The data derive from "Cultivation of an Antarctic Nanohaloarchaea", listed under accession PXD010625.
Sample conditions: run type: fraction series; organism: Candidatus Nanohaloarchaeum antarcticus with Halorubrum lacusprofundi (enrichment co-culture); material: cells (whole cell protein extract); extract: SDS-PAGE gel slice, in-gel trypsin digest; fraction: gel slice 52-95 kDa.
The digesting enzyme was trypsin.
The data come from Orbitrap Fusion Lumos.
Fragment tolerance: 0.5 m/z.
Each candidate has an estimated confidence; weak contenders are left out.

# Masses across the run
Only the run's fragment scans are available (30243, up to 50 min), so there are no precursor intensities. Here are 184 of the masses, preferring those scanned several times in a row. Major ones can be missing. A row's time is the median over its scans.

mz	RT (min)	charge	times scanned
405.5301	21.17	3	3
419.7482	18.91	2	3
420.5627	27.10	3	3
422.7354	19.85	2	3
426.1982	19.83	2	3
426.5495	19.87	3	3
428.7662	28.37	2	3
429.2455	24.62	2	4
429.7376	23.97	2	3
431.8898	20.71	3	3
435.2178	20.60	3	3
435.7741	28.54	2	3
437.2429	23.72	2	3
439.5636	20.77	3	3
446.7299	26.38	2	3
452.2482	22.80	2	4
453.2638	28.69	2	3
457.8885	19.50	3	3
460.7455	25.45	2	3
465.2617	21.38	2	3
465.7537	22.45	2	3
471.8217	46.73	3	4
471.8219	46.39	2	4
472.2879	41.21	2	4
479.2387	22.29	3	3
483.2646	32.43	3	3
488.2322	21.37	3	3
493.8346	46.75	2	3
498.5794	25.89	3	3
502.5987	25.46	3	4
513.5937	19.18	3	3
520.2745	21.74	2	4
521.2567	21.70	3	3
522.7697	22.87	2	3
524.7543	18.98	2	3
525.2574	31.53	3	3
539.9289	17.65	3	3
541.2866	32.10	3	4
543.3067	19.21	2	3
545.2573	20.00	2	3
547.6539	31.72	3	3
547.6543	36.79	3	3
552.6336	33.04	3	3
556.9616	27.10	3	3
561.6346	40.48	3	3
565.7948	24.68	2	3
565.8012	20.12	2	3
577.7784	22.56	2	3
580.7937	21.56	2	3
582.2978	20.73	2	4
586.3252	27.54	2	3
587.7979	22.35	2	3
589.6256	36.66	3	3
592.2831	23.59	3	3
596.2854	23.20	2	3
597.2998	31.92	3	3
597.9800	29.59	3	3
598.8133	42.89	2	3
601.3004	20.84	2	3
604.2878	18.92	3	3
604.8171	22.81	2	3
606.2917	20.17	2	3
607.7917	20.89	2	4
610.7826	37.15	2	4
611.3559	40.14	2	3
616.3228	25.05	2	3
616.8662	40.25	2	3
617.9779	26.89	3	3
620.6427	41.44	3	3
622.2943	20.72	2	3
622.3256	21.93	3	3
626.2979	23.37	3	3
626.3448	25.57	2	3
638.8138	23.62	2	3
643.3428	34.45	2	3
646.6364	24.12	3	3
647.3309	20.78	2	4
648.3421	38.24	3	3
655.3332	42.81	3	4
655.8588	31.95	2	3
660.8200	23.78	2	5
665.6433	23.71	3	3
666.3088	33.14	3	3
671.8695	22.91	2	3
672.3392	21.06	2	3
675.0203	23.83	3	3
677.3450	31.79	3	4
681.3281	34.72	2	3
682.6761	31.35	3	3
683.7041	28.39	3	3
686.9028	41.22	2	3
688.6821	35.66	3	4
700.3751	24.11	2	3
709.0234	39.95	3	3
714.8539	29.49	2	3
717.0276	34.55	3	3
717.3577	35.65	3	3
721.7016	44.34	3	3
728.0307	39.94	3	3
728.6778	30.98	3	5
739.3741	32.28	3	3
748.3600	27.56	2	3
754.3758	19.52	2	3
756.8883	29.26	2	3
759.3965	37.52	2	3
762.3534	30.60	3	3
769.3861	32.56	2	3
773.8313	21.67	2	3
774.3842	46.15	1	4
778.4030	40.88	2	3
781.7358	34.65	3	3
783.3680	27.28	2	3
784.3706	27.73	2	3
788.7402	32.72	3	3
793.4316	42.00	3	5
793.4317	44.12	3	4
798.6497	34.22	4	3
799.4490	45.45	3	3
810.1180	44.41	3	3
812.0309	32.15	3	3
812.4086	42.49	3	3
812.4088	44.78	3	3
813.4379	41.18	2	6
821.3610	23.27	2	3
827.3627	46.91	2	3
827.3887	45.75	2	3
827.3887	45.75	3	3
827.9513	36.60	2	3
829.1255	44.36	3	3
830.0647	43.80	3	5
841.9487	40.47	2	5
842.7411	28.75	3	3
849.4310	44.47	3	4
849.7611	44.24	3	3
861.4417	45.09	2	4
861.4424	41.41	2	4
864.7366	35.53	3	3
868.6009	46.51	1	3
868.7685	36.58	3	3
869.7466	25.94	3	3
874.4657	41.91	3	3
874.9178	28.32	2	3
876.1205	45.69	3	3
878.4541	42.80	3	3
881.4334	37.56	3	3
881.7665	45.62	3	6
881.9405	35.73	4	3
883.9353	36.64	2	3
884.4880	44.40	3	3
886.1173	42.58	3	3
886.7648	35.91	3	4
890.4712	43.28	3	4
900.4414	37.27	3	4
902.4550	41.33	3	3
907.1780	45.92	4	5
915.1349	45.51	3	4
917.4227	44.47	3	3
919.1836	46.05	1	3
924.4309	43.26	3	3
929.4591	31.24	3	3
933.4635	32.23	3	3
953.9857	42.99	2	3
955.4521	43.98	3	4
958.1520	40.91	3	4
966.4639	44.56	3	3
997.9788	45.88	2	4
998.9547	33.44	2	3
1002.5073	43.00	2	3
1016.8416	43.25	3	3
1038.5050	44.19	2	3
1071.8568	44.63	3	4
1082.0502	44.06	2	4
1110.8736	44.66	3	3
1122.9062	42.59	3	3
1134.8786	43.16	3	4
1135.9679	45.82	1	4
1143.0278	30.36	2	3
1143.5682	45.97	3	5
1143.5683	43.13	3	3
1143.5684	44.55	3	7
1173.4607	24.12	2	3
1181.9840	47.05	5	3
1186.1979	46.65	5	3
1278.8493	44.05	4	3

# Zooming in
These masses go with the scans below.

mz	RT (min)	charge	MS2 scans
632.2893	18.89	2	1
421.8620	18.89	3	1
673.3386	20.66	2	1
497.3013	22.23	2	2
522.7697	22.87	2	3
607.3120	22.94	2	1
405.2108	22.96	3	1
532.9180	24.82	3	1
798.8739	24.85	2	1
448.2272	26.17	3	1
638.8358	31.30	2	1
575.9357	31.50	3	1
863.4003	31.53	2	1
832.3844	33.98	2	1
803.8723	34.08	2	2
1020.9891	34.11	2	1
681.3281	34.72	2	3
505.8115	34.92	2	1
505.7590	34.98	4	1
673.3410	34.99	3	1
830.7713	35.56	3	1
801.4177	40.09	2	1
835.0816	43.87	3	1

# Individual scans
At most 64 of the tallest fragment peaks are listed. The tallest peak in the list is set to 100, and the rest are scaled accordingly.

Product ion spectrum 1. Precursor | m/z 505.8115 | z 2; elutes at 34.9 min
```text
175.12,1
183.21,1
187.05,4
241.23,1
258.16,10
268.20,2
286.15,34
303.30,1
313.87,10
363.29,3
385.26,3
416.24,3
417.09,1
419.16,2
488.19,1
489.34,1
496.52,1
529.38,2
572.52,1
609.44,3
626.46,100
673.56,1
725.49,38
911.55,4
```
ID: VWVPIIQR
ID confidence: 99%
Could also be: none
What each peak is:
- y(5), 626.46
- y(6), 725.49
- b(2), 286.15
- a(2), 258.16
- y(5)^2, 313.87
- y(7), 911.55
- y(3), 416.24
- y(5)-NH3, 609.44
- y(6)^2, 363.29
- b(3), 385.26
- b(2)-H2O, 268.20
- y(4), 529.38
- y(1), 175.12

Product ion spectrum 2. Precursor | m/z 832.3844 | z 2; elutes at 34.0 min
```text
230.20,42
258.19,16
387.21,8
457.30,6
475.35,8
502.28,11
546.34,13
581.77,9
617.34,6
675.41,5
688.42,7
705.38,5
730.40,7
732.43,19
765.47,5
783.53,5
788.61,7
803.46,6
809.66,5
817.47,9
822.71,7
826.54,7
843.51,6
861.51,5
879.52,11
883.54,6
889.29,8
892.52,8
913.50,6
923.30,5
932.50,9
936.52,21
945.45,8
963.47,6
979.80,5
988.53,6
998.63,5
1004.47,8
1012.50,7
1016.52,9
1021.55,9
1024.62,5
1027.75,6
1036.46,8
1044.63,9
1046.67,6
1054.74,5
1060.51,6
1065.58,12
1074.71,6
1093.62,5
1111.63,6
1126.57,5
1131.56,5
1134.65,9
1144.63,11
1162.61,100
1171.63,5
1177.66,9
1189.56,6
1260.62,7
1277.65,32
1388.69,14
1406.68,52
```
ID: (cam)-SIEDPEGFWAEQAK
ID confidence: 40%
Could also be: none
What each peak is:
- y(10), 1162.61
- y(12), 1406.68
- a(2), 230.20
- y(11), 1277.65
- y(8), 936.52
- y(6), 732.43
- b(2), 258.19
- y(12)-H2O, 1388.69
- y(5), 546.34
- y(9), 1065.58
- y(7), 879.52
- y(10)-H2O, 1144.63
- b(4), 502.28
- b(8), 932.50
- y(10)^2, 581.77
- b(3), 387.21
- y(4), 475.35
- y(11)-NH3, 1260.62
- y(4)-H2O, 457.30
- b(10), 1189.56
- b(10)-H2O, 1171.63
- y(7)-H2O, 861.51

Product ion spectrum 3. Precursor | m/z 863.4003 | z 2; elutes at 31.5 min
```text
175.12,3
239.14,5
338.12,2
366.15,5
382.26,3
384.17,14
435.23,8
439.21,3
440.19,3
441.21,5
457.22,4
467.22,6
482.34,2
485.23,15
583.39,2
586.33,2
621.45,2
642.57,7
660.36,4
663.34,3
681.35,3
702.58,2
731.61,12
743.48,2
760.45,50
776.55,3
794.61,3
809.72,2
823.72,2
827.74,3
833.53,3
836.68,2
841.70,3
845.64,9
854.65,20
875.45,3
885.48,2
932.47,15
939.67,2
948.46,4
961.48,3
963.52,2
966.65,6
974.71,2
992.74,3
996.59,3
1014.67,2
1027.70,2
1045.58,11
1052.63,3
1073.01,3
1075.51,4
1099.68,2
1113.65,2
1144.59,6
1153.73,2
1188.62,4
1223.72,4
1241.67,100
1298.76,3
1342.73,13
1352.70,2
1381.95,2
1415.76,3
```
ID: MDHTPVIGDPIDMER
ID confidence: 99%
Could also be: none
What each peak is:
- y(11), 1241.67
- y(6), 760.45
- precursor-H2O^2, 854.65
- b(4), 485.23
- y(8), 932.47
- b(3), 384.17
- y(12), 1342.73
- y(13)-H2O^2, 731.61
- y(9), 1045.58
- y(3), 435.23
- b(4)-H2O, 467.22
- y(10), 1144.59
- b(3)-H2O, 366.15
- b(9)-H2O, 948.46
- a(4), 457.22
- y(11)-H2O, 1223.72
- b(6), 681.35
- y(7), 875.45
- b(8)-H2O, 833.53
- y(1), 175.12
- y(11)^2, 621.45
- y(6)-NH3, 743.48

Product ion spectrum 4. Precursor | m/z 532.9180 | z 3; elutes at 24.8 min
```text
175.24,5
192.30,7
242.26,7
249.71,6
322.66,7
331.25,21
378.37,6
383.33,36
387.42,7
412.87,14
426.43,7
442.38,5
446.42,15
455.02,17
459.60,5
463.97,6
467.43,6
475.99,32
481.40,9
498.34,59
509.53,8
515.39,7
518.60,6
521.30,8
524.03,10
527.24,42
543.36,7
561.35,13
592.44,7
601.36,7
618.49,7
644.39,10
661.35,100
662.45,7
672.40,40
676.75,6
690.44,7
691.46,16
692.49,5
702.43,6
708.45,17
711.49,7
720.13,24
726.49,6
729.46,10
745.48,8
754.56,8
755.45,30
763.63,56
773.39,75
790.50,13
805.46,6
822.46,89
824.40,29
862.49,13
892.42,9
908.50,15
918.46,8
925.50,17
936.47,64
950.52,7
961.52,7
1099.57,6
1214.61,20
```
ID: ASDRLETYYDHAR
ID confidence: 99%
Could also be: none
What each peak is:
- y(5), 661.35
- b(7), 773.39
- b(8), 936.47
- y(4), 498.34
- y(12)^2, 763.63
- precursor-H2O^3, 527.24
- b(6), 672.40
- y(3), 383.33
- b(7)-H2O, 755.45
- y(6), 824.40
- y(11)^2, 720.13
- y(5)^2, 331.25
- b(10), 1214.61
- y(7), 925.50
- a(8) or y(7)-NH3, 908.50
- y(6)^2, 412.87
- y(5)-NH3, 644.39
- y(12)^3, 509.53
- b(8)-H2O, 918.46
- a(7), 745.48
- y(12)-H2O^2, 754.56
- y(3)^2, 192.30
- a(5), 515.39
- b(5), 543.36
- b(7)^2, 387.42
- b(7)-H2O^2, 378.37
- y(4)^2, 249.71
- b(9), 1099.57
- y(1), 175.24

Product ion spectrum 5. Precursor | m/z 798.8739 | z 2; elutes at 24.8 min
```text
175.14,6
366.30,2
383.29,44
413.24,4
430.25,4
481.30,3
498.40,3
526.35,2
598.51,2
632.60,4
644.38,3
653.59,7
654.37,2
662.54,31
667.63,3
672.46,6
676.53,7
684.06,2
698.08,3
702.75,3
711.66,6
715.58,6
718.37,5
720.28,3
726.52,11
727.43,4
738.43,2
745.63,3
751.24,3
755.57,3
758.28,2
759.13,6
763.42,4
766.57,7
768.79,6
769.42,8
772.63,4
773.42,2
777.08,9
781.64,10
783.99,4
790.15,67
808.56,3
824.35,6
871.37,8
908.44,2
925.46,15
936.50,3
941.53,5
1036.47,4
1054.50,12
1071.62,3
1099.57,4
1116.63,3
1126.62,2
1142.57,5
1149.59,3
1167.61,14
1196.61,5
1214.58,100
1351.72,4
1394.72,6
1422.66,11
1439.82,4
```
Same neutral mass as scan 4, in a different charge state and at about the same time. Shared peaks include scan 4's b(9), b(10), y(1), y(3), y(4), y(6), y(7) and y(12)^2.
ID: ASDRLETYYDHAR
ID confidence: 99%
Could also be: none
What each peak is:
- b(10), 1214.58
- precursor-H2O^2, 790.15
- y(3), 383.29
- y(10)^2, 662.54
- y(7), 925.46
- y(9), 1167.61
- y(8), 1054.50
- b(12), 1422.66
- a(12), 1394.72
- y(1), 175.14
- y(6), 824.35
- b(6), 672.46
- b(10)-H2O, 1196.61
- b(11), 1351.72
- b(9), 1099.57
- y(12)^2, 763.42
- b(4), 430.25
- y(8)-H2O, 1036.47
- b(4)-NH3, 413.24
- y(4), 498.40
- y(9)-H2O, 1149.59
- y(4)-NH3, 481.30
- b(8), 936.50
- a(9), 1071.62
- b(7), 773.42
- b(5)-NH3, 526.35
- y(3)-NH3, 366.30

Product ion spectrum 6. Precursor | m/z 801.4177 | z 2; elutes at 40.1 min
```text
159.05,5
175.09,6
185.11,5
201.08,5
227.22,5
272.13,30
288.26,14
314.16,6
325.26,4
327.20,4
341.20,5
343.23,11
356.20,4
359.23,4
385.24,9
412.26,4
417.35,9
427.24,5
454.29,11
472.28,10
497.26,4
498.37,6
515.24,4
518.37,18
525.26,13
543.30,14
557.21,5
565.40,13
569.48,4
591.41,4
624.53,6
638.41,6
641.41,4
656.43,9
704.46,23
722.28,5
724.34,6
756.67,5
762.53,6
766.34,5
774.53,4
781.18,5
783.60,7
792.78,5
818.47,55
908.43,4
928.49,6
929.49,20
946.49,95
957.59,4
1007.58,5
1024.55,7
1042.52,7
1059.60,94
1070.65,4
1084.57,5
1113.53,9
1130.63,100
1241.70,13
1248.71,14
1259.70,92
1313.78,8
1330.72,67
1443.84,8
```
ID: SALAEALQNWTELR
ID confidence: 99%
Could also be: none
What each peak is:
- y(9), 1130.63
- y(7), 946.49
- y(8), 1059.60
- y(10), 1259.70
- y(11), 1330.72
- y(6), 818.47
- b(3), 272.13
- y(5), 704.46
- y(7)-NH3, 929.49
- y(4), 518.37
- y(2), 288.26
- b(6), 543.30
- b(6)-H2O, 525.26
- y(10)-H2O, 1241.70
- b(4), 343.23
- b(5)-H2O, 454.29
- b(5), 472.28
- y(9)-NH3, 1113.53
- y(3), 417.35
- b(7), 656.43
- y(12), 1443.84
- y(11)-NH3, 1313.78
- y(8)-NH3, 1042.52
- y(7)-H2O, 928.49
- b(7)-H2O, 638.41
- y(1), 175.09
- b(10), 1084.57
- b(4)-H2O, 325.26
- a(6), 515.24

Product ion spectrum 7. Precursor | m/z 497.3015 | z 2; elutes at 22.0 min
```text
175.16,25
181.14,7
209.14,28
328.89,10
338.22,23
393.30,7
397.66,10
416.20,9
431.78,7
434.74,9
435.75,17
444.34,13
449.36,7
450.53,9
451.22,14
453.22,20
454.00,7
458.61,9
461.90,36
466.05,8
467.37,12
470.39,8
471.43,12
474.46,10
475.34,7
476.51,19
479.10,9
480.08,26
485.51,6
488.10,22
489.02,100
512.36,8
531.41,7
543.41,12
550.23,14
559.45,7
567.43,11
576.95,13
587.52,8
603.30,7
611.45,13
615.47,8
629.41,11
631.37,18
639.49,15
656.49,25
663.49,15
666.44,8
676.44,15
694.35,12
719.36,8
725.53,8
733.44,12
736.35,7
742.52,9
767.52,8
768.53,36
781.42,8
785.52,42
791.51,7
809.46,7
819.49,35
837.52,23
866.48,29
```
ID: AHELVIRR
ID confidence: 98%
Could also be: none
What each peak is:
- y(6), 785.52
- y(6)-NH3, 768.53
- y(7)^2, 461.90
- b(7), 819.49
- b(2), 209.14
- y(5), 656.49
- y(1), 175.16
- b(3), 338.22
- y(5)-NH3, 639.49
- b(6), 663.49
- b(4), 451.22
- b(5), 550.23
- y(3), 444.34
- y(4), 543.41
- y(5)^2, 328.89
- y(6)-H2O, 767.52
- a(2), 181.14
- a(7), 791.51
- y(6)^2, 393.30

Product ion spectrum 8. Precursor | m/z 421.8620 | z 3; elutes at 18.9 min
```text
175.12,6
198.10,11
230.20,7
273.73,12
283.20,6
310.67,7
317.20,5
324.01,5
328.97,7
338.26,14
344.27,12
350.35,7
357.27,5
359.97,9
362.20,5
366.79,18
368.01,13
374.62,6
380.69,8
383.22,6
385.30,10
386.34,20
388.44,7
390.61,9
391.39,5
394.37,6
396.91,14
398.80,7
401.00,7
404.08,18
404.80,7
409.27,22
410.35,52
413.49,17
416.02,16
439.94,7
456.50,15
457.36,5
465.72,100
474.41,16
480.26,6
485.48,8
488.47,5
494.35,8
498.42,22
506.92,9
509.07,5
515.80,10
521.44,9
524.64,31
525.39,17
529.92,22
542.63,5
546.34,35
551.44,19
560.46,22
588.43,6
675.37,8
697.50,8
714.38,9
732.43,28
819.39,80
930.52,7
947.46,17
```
ID: GSATQSGEHAYR
ID confidence: 99%
Could also be: none
What each peak is:
- y(7), 819.39
- y(7)^2, 410.35
- y(4), 546.34
- y(9)^2, 524.64
- y(6), 732.43
- y(3), 409.27
- y(10)^2, 560.46
- y(10)-H2O^2, 551.44
- y(6)^2, 366.79
- y(8), 947.46
- precursor-H2O^3, 416.02
- y(8)^2, 474.41
- y(2), 338.26
- y(4)^2, 273.73
- b(3)-H2O, 198.10
- y(9)-H2O^2, 515.80
- b(8)^2, 359.97
- y(6)-H2O, 714.38
- y(5), 675.37
- y(1), 175.12
- b(4), 317.20

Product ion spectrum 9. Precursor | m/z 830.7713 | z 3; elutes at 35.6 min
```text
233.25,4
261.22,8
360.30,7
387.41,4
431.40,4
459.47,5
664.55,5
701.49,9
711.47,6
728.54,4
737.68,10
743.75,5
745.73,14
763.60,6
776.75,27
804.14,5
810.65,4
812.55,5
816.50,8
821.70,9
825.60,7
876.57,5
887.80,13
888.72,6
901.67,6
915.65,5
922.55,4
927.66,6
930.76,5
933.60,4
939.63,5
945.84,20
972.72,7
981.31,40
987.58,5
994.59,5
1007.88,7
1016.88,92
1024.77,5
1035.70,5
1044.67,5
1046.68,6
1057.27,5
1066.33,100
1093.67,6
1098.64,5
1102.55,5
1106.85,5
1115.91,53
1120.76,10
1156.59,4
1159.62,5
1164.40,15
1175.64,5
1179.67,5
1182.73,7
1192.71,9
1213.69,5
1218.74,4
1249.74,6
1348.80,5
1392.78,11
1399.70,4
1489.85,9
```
ID: YPVVAADDADRVVGFVDAKDVLR
ID confidence: 99%
Could also be: none
What each peak is:
- y(20)^2, 1066.33
- y(19)^2, 1016.88
- y(21)^2, 1115.91
- y(18)^2, 981.31
- y(22)^3, 776.75
- y(17)^2, 945.84
- y(22)^2, 1164.40
- y(16)^2, 887.80
- y(13)^2, 737.68
- y(6), 701.49
- y(15)-H2O^2, 821.70
- y(7), 816.50
- b(2), 261.22
- b(3), 360.30
- y(8), 915.65
- b(4), 459.47
- y(9)-H2O, 1044.67
- a(2), 233.25
- y(11), 1218.74
- y(3), 387.41

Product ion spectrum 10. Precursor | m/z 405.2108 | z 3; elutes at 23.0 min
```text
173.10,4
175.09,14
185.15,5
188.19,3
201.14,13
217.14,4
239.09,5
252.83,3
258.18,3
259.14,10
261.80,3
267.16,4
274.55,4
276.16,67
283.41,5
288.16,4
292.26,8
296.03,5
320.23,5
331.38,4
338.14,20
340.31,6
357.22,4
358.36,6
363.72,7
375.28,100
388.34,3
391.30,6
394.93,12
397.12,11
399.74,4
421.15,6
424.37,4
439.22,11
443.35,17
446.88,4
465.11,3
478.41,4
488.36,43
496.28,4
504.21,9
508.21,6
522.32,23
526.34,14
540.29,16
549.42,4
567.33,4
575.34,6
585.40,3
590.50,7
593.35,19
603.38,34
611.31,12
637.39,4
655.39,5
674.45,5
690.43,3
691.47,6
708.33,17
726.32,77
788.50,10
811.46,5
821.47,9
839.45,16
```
ID: AEHTTADLVTR
ID confidence: 99%
Could also be: none
What each peak is:
- y(3), 375.28
- b(7), 726.32
- y(2), 276.16
- y(4), 488.36
- y(5), 603.38
- b(5)-H2O, 522.32
- b(3), 338.14
- b(6)-H2O, 593.35
- b(7)-H2O, 708.33
- b(8), 839.45
- b(5), 540.29
- y(1), 175.09
- b(2), 201.14
- b(6), 611.31
- b(4), 439.22
- y(2)-NH3, 259.14
- b(8)-H2O, 821.47
- b(7)^2, 363.72
- y(6), 674.45
- y(3)-H2O, 357.22
- a(2), 173.10
- y(5)-H2O, 585.40
- y(7)^2, 388.34
- y(2)-H2O, 258.18

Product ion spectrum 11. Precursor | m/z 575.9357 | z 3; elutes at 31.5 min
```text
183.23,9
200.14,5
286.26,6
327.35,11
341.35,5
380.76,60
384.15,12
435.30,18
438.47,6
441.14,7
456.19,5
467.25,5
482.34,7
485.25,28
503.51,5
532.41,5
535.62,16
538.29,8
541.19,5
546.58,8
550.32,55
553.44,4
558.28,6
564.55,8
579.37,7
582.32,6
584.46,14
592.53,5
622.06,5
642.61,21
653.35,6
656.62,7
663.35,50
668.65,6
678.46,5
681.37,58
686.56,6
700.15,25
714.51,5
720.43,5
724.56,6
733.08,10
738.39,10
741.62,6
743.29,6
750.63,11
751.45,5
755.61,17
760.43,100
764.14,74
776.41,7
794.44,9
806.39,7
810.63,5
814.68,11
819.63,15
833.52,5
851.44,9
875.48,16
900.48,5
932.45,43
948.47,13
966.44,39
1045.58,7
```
Same neutral mass as scan 3, in a different charge state and at about the same time. The peaks in common include that scan's b(3), b(4), b(6), y(3), y(6), y(7) and y(8).
ID: MDHTPVIGDPIDMER
ID confidence: 99%
Could also be: none
What each peak is:
- y(6), 760.43
- y(6)^2, 380.76
- b(6), 681.37
- y(4), 550.32
- y(5), 663.35
- y(8), 932.45
- b(9), 966.44
- b(4), 485.25
- y(3), 435.30
- y(7), 875.48
- b(9)-H2O, 948.47
- b(3), 384.15
- b(8), 851.44
- b(7), 794.44
- y(7)^2, 438.47
- a(6), 653.35
- y(2)-H2O, 286.26
- b(5), 582.32
- b(6)^2, 341.35

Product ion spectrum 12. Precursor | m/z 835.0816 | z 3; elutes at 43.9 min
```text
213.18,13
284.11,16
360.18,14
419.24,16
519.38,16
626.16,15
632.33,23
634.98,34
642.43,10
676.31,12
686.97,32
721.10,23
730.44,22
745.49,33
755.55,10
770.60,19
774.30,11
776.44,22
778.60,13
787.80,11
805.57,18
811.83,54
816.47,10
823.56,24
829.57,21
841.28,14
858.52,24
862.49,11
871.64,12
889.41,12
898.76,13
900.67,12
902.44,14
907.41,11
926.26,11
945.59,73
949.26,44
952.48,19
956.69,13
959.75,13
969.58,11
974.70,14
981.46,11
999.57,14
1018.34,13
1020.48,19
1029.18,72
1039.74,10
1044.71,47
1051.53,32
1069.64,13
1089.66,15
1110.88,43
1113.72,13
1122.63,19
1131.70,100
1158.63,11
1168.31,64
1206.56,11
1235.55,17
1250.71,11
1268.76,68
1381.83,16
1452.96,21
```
ID: APDYC(cam)TDEVAIHSVSLLLAC(cam)LR
ID confidence: 99%
Could also be: none
What each peak is:
- y(10), 1131.70
- y(8), 945.59
- y(18)^2, 1029.18
- y(11), 1268.76
- y(20)^2, 1168.31
- y(21)^3, 811.83
- y(9), 1044.71
- y(17)^2, 949.26
- y(19)^2, 1110.88
- y(11)^2, 634.98
- y(6), 745.49
- b(9), 1051.53
- b(12)^2, 686.97
- b(15)^2, 823.56
- y(7), 858.52
- y(5), 632.33
- b(13)^2, 730.44
- y(14)^2, 776.44
- y(13), 1452.96
- b(10), 1122.63
- b(8), 952.48
- b(11), 1235.55
- b(3), 284.11
- y(4), 519.38
- a(4), 419.24
- y(12), 1381.83
- y(15)^2, 841.28
- y(16)^2, 898.76
- y(10)-H2O, 1113.72

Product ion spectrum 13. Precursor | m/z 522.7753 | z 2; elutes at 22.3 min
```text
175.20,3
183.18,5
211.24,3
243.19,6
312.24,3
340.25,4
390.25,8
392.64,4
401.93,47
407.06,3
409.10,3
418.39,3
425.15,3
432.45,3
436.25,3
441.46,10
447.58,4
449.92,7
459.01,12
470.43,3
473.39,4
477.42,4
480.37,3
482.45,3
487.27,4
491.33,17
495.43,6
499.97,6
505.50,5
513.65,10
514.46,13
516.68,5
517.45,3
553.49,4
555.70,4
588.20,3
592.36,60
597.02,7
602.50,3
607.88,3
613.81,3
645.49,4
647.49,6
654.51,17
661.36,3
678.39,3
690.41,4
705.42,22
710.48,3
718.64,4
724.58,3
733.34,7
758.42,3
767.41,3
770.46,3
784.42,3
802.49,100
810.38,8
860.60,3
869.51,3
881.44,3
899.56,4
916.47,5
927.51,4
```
ID: GANPITTSQR
ID confidence: 99%
Could also be: none
What each peak is:
- y(7), 802.49
- y(5), 592.36
- y(7)^2, 401.93
- y(6), 705.42
- y(4), 491.33
- y(8)^2, 459.01
- precursor-H2O^2, 513.65
- y(3), 390.25
- b(3), 243.19
- y(8), 916.47
- b(4), 340.25
- y(4)-H2O, 473.39
- b(5)-NH3, 436.25
- a(4), 312.24
- y(1), 175.20

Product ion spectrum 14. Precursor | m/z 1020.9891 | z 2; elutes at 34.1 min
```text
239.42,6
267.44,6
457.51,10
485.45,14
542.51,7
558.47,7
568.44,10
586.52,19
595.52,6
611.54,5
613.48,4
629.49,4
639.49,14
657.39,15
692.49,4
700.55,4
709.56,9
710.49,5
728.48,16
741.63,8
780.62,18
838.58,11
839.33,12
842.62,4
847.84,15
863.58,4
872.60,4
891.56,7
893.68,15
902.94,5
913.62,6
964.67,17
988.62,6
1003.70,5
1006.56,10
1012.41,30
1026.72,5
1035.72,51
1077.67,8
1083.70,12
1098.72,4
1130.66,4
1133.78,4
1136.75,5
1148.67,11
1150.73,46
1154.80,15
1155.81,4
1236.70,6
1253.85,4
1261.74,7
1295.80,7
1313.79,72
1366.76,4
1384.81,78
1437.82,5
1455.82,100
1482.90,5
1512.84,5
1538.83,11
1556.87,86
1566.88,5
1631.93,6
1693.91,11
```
ID: AFEHTAAYDAAIANYLGSR
ID confidence: 99%
Could also be: none
What each peak is:
- y(14), 1455.82
- y(15), 1556.87
- y(13), 1384.81
- y(12), 1313.79
- y(10), 1035.72
- y(11), 1150.73
- precursor-H2O^2, 1012.41
- b(5), 586.52
- y(7), 780.62
- y(9), 964.67
- b(7), 728.48
- y(8), 893.68
- b(6), 657.39
- y(16)^2, 847.84
- b(6)-H2O, 639.49
- b(4), 485.45
- b(11), 1148.67
- y(16), 1693.91
- y(15)-H2O, 1538.83
- y(16)-H2O^2, 838.58
- a(4), 457.51
- b(5)-H2O, 568.44
- b(9), 1006.56
- y(6), 709.56
- b(10), 1077.67
- a(5), 558.47
- y(12)-H2O, 1295.80
- b(8), 891.56
- b(12), 1261.74
- b(9)-H2O, 988.62
- y(5), 595.52
- y(14)-H2O, 1437.82
- y(11)-NH3, 1133.78
- a(6), 629.49
- b(11)-H2O, 1130.66
- y(13)-H2O, 1366.76
- y(6)-NH3, 692.49
- a(8), 863.58
- a(7), 700.55

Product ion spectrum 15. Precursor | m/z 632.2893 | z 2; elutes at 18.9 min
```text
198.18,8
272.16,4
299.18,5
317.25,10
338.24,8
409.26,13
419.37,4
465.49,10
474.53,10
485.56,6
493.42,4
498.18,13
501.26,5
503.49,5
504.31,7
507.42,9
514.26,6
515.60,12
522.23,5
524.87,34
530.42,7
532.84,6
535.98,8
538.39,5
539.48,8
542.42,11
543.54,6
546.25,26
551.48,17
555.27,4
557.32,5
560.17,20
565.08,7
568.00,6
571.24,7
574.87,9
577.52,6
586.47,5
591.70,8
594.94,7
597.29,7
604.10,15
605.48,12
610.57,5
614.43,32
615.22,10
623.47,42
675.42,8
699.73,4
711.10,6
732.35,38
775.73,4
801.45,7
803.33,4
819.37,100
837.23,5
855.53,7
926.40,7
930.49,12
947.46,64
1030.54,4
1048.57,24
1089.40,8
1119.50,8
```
The same neutral mass as scan 8, at another charge and at about the same time. The peaks in common include that scan's y(4), y(5), y(6), y(7), y(8), y(8)^2, y(9)^2 and y(10)^2.
ID: GSATQSGEHAYR
ID confidence: 99%
Could also be: none
What each peak is:
- y(7), 819.37
- y(8), 947.46
- precursor-H2O^2, 623.47
- y(6), 732.35
- y(9)^2, 524.87
- y(4), 546.25
- y(9), 1048.57
- y(10)^2, 560.17
- y(10)-H2O^2, 551.48
- y(11)^2, 604.10
- y(3), 409.26
- y(8)-NH3, 930.49
- y(8)^2, 474.53
- b(4), 317.25
- y(2), 338.24
- b(11), 1089.40
- b(3)-H2O, 198.18
- y(5), 675.42
- y(10), 1119.50
- y(7)-H2O, 801.45
- a(6), 504.31
- b(7)-H2O, 571.24
- b(9), 855.53
- b(10), 926.40
- b(6)-H2O, 514.26
- b(4)-H2O, 299.18
- y(9)-H2O, 1030.54

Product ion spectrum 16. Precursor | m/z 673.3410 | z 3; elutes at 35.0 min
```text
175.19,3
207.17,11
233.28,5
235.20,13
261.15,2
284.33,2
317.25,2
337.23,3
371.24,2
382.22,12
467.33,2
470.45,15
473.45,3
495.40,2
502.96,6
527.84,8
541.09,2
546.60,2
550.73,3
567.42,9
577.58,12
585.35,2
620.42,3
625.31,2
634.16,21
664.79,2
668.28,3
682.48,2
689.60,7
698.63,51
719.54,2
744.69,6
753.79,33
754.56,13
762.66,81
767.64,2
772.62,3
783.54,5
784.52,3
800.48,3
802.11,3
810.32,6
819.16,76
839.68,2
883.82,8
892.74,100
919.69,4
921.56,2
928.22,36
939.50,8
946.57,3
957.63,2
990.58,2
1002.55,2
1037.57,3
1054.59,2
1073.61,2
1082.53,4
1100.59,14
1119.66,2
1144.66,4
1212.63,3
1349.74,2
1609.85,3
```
ID: YAFLQELVDQEDVRHR
ID confidence: 99%
Could also be: none
What each peak is:
- y(14)^2, 892.74
- y(12)^2, 762.66
- y(13)^2, 819.16
- y(11)^2, 698.63
- y(15)^2, 928.22
- y(12)-H2O^2 or y(12)-NH3^2, 753.79
- y(10)^2, 634.16
- y(7)^2, 470.45
- b(2), 235.20
- b(3), 382.22
- y(9)^2, 577.58
- a(2), 207.17
- y(4), 567.42
- y(14)-H2O^2 or y(14)-NH3^2, 883.82
- y(8)^2, 527.84
- y(7), 939.50
- b(8)-H2O, 946.57
- y(8)-NH3, 1037.57
- y(1), 175.19
- y(4)^2, 284.33
- a(4), 467.33
- y(5), 682.48
- y(8), 1054.59
- y(7)-H2O, 921.56
- b(4), 495.40

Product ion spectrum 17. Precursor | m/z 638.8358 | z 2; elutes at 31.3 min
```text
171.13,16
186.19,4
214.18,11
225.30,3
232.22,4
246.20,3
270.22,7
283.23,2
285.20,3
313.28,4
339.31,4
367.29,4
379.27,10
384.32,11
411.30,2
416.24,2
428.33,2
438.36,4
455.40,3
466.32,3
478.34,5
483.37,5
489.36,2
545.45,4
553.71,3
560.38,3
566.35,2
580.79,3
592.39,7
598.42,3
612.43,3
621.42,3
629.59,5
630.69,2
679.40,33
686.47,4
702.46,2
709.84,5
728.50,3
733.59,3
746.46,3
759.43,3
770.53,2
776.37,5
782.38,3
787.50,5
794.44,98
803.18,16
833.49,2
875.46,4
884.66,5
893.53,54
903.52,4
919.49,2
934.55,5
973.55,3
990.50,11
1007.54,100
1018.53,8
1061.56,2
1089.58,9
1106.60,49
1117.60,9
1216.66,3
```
ID: AVVNVDSNVFGR
ID confidence: 99%
Could also be: none
What each peak is:
- y(9), 1007.54
- y(7), 794.44
- y(8), 893.53
- y(10), 1106.60
- y(6), 679.40
- b(2), 171.13
- y(9)-NH3, 990.50
- b(4), 384.32
- y(2)-H2O, 214.18
- y(3), 379.27
- y(10)-NH3, 1089.58
- y(5), 592.39
- b(3), 270.22
- y(4), 478.34
- b(5), 483.37
- y(7)-H2O, 776.37
- y(8)-H2O, 875.46
- y(2), 232.22
- b(4)-NH3, 367.29
- b(5)-NH3, 466.32
- b(6), 598.42
- b(8)-NH3, 782.38
- a(5), 455.40

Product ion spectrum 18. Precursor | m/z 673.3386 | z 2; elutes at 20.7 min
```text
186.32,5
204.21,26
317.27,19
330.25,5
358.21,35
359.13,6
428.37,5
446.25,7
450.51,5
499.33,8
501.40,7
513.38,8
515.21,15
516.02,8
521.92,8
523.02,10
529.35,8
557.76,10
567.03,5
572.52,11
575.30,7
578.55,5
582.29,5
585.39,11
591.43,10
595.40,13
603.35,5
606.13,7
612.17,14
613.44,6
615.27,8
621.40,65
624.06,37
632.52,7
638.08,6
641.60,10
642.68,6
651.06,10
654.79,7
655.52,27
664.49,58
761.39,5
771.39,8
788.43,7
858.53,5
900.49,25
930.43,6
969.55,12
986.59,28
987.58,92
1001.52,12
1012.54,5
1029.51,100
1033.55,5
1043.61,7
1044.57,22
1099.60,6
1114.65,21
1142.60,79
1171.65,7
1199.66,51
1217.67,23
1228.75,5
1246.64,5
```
ID: VGGSQRGEEELGK
ID confidence: 99%
Could also be: none
What each peak is:
- b(10), 1029.51
- b(11), 1142.60
- precursor-H2O^2, 664.49
- b(12), 1199.66
- y(12)^2, 624.06
- y(2), 204.21
- b(9), 900.49
- y(10)-H2O or a(11), 1114.65
- y(3), 317.27
- y(11)^2, 595.40
- a(10), 1001.52
- b(6), 585.39
- b(8), 771.39
- y(5), 575.30
- y(4), 446.25
- y(4)-H2O, 428.37
- y(10)^2, 567.03
- b(10)-NH3, 1012.54
- y(12), 1246.64
- y(7), 761.39
- y(12)-H2O, 1228.75

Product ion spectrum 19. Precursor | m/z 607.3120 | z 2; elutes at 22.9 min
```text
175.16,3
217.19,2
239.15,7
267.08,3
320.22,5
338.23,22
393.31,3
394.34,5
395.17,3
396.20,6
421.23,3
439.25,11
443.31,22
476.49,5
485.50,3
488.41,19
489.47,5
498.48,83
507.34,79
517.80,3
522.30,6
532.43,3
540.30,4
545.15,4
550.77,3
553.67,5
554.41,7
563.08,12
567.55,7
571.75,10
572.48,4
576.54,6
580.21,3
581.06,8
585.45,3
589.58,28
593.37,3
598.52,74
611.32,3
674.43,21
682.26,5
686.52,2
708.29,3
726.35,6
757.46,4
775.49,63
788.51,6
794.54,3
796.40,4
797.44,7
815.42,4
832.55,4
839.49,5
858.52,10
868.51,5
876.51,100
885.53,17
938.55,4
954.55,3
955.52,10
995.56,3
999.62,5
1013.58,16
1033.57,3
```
The same neutral mass as scan 10, at another charge and at about the same time. Recurring here: scan 10's b(4), b(5), b(6), b(7), b(8), y(1), y(4) and y(6).
ID: AEHTTADLVTR
ID confidence: 99%
Could also be: none
What each peak is:
- y(8), 876.51
- y(9)-H2O^2, 498.48
- y(9)^2, 507.34
- precursor-H2O^2, 598.52
- y(7), 775.49
- b(3), 338.23
- y(6), 674.43
- y(4), 488.41
- y(9), 1013.58
- y(10)-H2O^2, 563.08
- b(4), 439.25
- y(8)-H2O, 858.52
- y(10)^2, 571.75
- b(7), 726.35
- b(5)-H2O, 522.30
- b(3)-H2O, 320.22
- y(4)+i, 489.47
- b(8), 839.49
- b(9), 938.55
- y(7)-H2O, 757.46
- b(5), 540.30
- y(5)-H2O, 585.45
- y(1), 175.16
- y(9)-H2O, 995.56
- b(6), 611.32
- b(6)-H2O, 593.37
- b(7)-H2O, 708.29
- b(4)-H2O, 421.23

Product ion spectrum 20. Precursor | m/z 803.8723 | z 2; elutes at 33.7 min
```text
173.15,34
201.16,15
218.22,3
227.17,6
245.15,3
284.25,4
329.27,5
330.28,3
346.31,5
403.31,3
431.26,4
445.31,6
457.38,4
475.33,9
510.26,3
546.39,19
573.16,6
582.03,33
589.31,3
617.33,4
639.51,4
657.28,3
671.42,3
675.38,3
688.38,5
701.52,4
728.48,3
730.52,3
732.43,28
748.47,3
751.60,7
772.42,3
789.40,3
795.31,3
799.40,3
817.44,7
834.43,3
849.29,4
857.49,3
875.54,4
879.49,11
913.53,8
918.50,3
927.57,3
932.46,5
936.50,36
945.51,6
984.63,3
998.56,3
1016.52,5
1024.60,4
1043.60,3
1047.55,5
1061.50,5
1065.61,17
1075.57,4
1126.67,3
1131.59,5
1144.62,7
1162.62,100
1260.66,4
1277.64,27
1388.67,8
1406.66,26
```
ID: SIEDPEGFWAEQAK
ID confidence: 99%
Could also be: none
What each peak is:
- y(10), 1162.62
- y(8), 936.50
- a(2), 173.15
- y(10)^2, 582.03
- y(6), 732.43
- y(11), 1277.64
- y(12), 1406.66
- y(5), 546.39
- y(9), 1065.61
- b(2), 201.16
- y(7), 879.49
- y(4), 475.33
- y(12)-H2O, 1388.67
- y(10)-H2O, 1144.62
- b(4), 445.31
- y(3)-NH3, 329.27
- y(3), 346.31
- b(9), 1061.50
- y(9)-H2O, 1047.55
- y(11)-NH3, 1260.66
- b(8), 875.54
- y(11)^2, 639.51
- y(4)-H2O, 457.38
- b(7), 728.48
- y(8)-H2O, 918.50
- b(9)-H2O, 1043.60
- b(8)-H2O, 857.49
- y(2), 218.22
- b(6), 671.42

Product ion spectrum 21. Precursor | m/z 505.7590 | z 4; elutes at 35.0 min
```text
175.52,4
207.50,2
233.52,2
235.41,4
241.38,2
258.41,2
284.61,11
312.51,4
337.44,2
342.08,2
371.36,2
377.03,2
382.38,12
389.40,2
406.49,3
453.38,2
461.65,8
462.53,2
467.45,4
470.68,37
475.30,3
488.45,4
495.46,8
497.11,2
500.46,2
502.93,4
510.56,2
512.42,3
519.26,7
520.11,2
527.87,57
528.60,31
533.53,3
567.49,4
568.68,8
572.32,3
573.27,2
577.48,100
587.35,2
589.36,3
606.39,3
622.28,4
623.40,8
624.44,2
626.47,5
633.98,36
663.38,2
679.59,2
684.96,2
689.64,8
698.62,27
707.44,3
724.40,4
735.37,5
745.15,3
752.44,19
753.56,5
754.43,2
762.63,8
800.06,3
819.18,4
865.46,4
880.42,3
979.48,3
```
ID: YAFLQELVDQEDVRHR isolated at M+2
ID confidence: 99%
Could also be: none
What each peak is:
- y(9)^2, 577.48
- y(8)^2, 527.87
- y(7)^2, 470.68
- y(10)^2, 633.98
- y(11)^2, 698.62
- b(6), 752.44
- b(3), 382.38
- y(4)^2, 284.61
- y(9)-H2O^2, 568.68
- b(5), 623.40
- y(11)-H2O^2, 689.64
- b(4), 495.46
- y(12)^2, 762.63
- b(6)+i, 753.56
- b(2), 235.41
- y(4), 567.49
- y(13)^2, 819.18
- b(5)+i, 624.44

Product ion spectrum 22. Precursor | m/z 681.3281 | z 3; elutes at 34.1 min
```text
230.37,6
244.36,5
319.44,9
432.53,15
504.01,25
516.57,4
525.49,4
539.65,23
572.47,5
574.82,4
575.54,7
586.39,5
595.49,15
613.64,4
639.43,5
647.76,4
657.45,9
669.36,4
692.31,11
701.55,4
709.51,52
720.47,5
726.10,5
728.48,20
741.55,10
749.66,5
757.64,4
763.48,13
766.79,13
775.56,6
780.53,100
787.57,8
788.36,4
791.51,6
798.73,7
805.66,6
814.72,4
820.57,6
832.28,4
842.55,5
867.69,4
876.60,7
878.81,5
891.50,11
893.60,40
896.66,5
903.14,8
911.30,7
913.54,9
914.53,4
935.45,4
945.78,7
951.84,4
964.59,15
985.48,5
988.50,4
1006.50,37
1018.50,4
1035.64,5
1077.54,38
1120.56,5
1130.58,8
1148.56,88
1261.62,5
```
ID: AFEHTAAYDAAIANYLGSR isolated at M+1
ID confidence: 90%
Could also be: none
What each peak is:
- y(7), 780.53
- b(11), 1148.56
- y(6), 709.51
- y(8), 893.60
- b(10), 1077.54
- b(9), 1006.50
- b(9)^2, 504.01
- b(10)^2, 539.65
- b(7) or y(14)^2, 728.48
- y(9), 964.59
- y(4), 432.53
- y(5), 595.49
- y(7)-NH3, 763.48
- b(8), 891.50
- y(3), 319.44
- b(6) or y(12)^2, 657.45
- b(11)-H2O, 1130.58
- y(8)-NH3, 876.60
- b(15)^2, 805.66
- y(2)-H2O, 244.36
- b(12), 1261.62
- y(10), 1035.64
- b(6)-H2O, 639.43
- b(5), 586.39
- b(9)-H2O, 988.50
- b(11)^2, 574.82

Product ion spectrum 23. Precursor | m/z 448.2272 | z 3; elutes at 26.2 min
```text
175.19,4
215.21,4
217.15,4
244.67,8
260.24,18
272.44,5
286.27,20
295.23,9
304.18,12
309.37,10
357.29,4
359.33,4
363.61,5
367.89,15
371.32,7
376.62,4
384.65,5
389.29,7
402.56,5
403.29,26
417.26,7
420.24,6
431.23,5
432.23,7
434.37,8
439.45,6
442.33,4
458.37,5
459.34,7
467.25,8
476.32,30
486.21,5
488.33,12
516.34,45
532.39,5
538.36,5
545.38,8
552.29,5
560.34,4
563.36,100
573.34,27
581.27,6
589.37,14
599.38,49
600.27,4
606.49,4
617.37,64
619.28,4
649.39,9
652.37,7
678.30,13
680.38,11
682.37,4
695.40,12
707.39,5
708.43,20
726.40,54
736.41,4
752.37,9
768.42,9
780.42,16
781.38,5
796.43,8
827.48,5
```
ID: MRDLTYSSEIK
ID confidence: 99%
Could also be: none
What each peak is:
- y(5), 563.36
- b(5), 617.37
- y(6), 726.40
- b(4), 516.34
- y(4), 476.32
- b(3), 403.29
- y(6)-H2O, 708.43
- y(2), 260.24
- b(6), 780.42
- a(4), 488.33
- b(5)^2, 309.37
- y(5)-H2O, 545.38
- b(7)^2, 434.37
- y(3)-H2O, 371.32
- y(3), 389.29
- y(4)-NH3, 459.34
- y(7), 827.48
- b(6)+i, 781.38
- y(10)^2, 606.49

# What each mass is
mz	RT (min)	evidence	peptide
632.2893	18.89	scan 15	GSATQSGEHAYR
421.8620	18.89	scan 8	GSATQSGEHAYR
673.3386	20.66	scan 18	VGGSQRGEEELGK
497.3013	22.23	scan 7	AHELVIRR
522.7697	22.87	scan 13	GANPITTSQR
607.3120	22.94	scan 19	AEHTTADLVTR
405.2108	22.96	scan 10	AEHTTADLVTR
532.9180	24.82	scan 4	ASDRLETYYDHAR
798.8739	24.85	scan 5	ASDRLETYYDHAR
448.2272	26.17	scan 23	MRDLTYSSEIK
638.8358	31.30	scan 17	AVVNVDSNVFGR
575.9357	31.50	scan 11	MDHTPVIGDPIDMER
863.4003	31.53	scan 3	MDHTPVIGDPIDMER
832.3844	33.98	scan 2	(cam)-SIEDPEGFWAEQAK (only a guess)
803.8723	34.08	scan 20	SIEDPEGFWAEQAK
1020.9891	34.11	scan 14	AFEHTAAYDAAIANYLGSR
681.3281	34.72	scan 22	AFEHTAAYDAAIANYLGSR isolated at M+1
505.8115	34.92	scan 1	VWVPIIQR
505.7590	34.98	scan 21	YAFLQELVDQEDVRHR isolated at M+2
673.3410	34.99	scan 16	YAFLQELVDQEDVRHR
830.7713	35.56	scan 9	YPVVAADDADRVVGFVDAKDVLR
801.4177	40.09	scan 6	SALAEALQNWTELR
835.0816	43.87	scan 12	APDYC(cam)TDEVAIHSVSLLLAC(cam)LR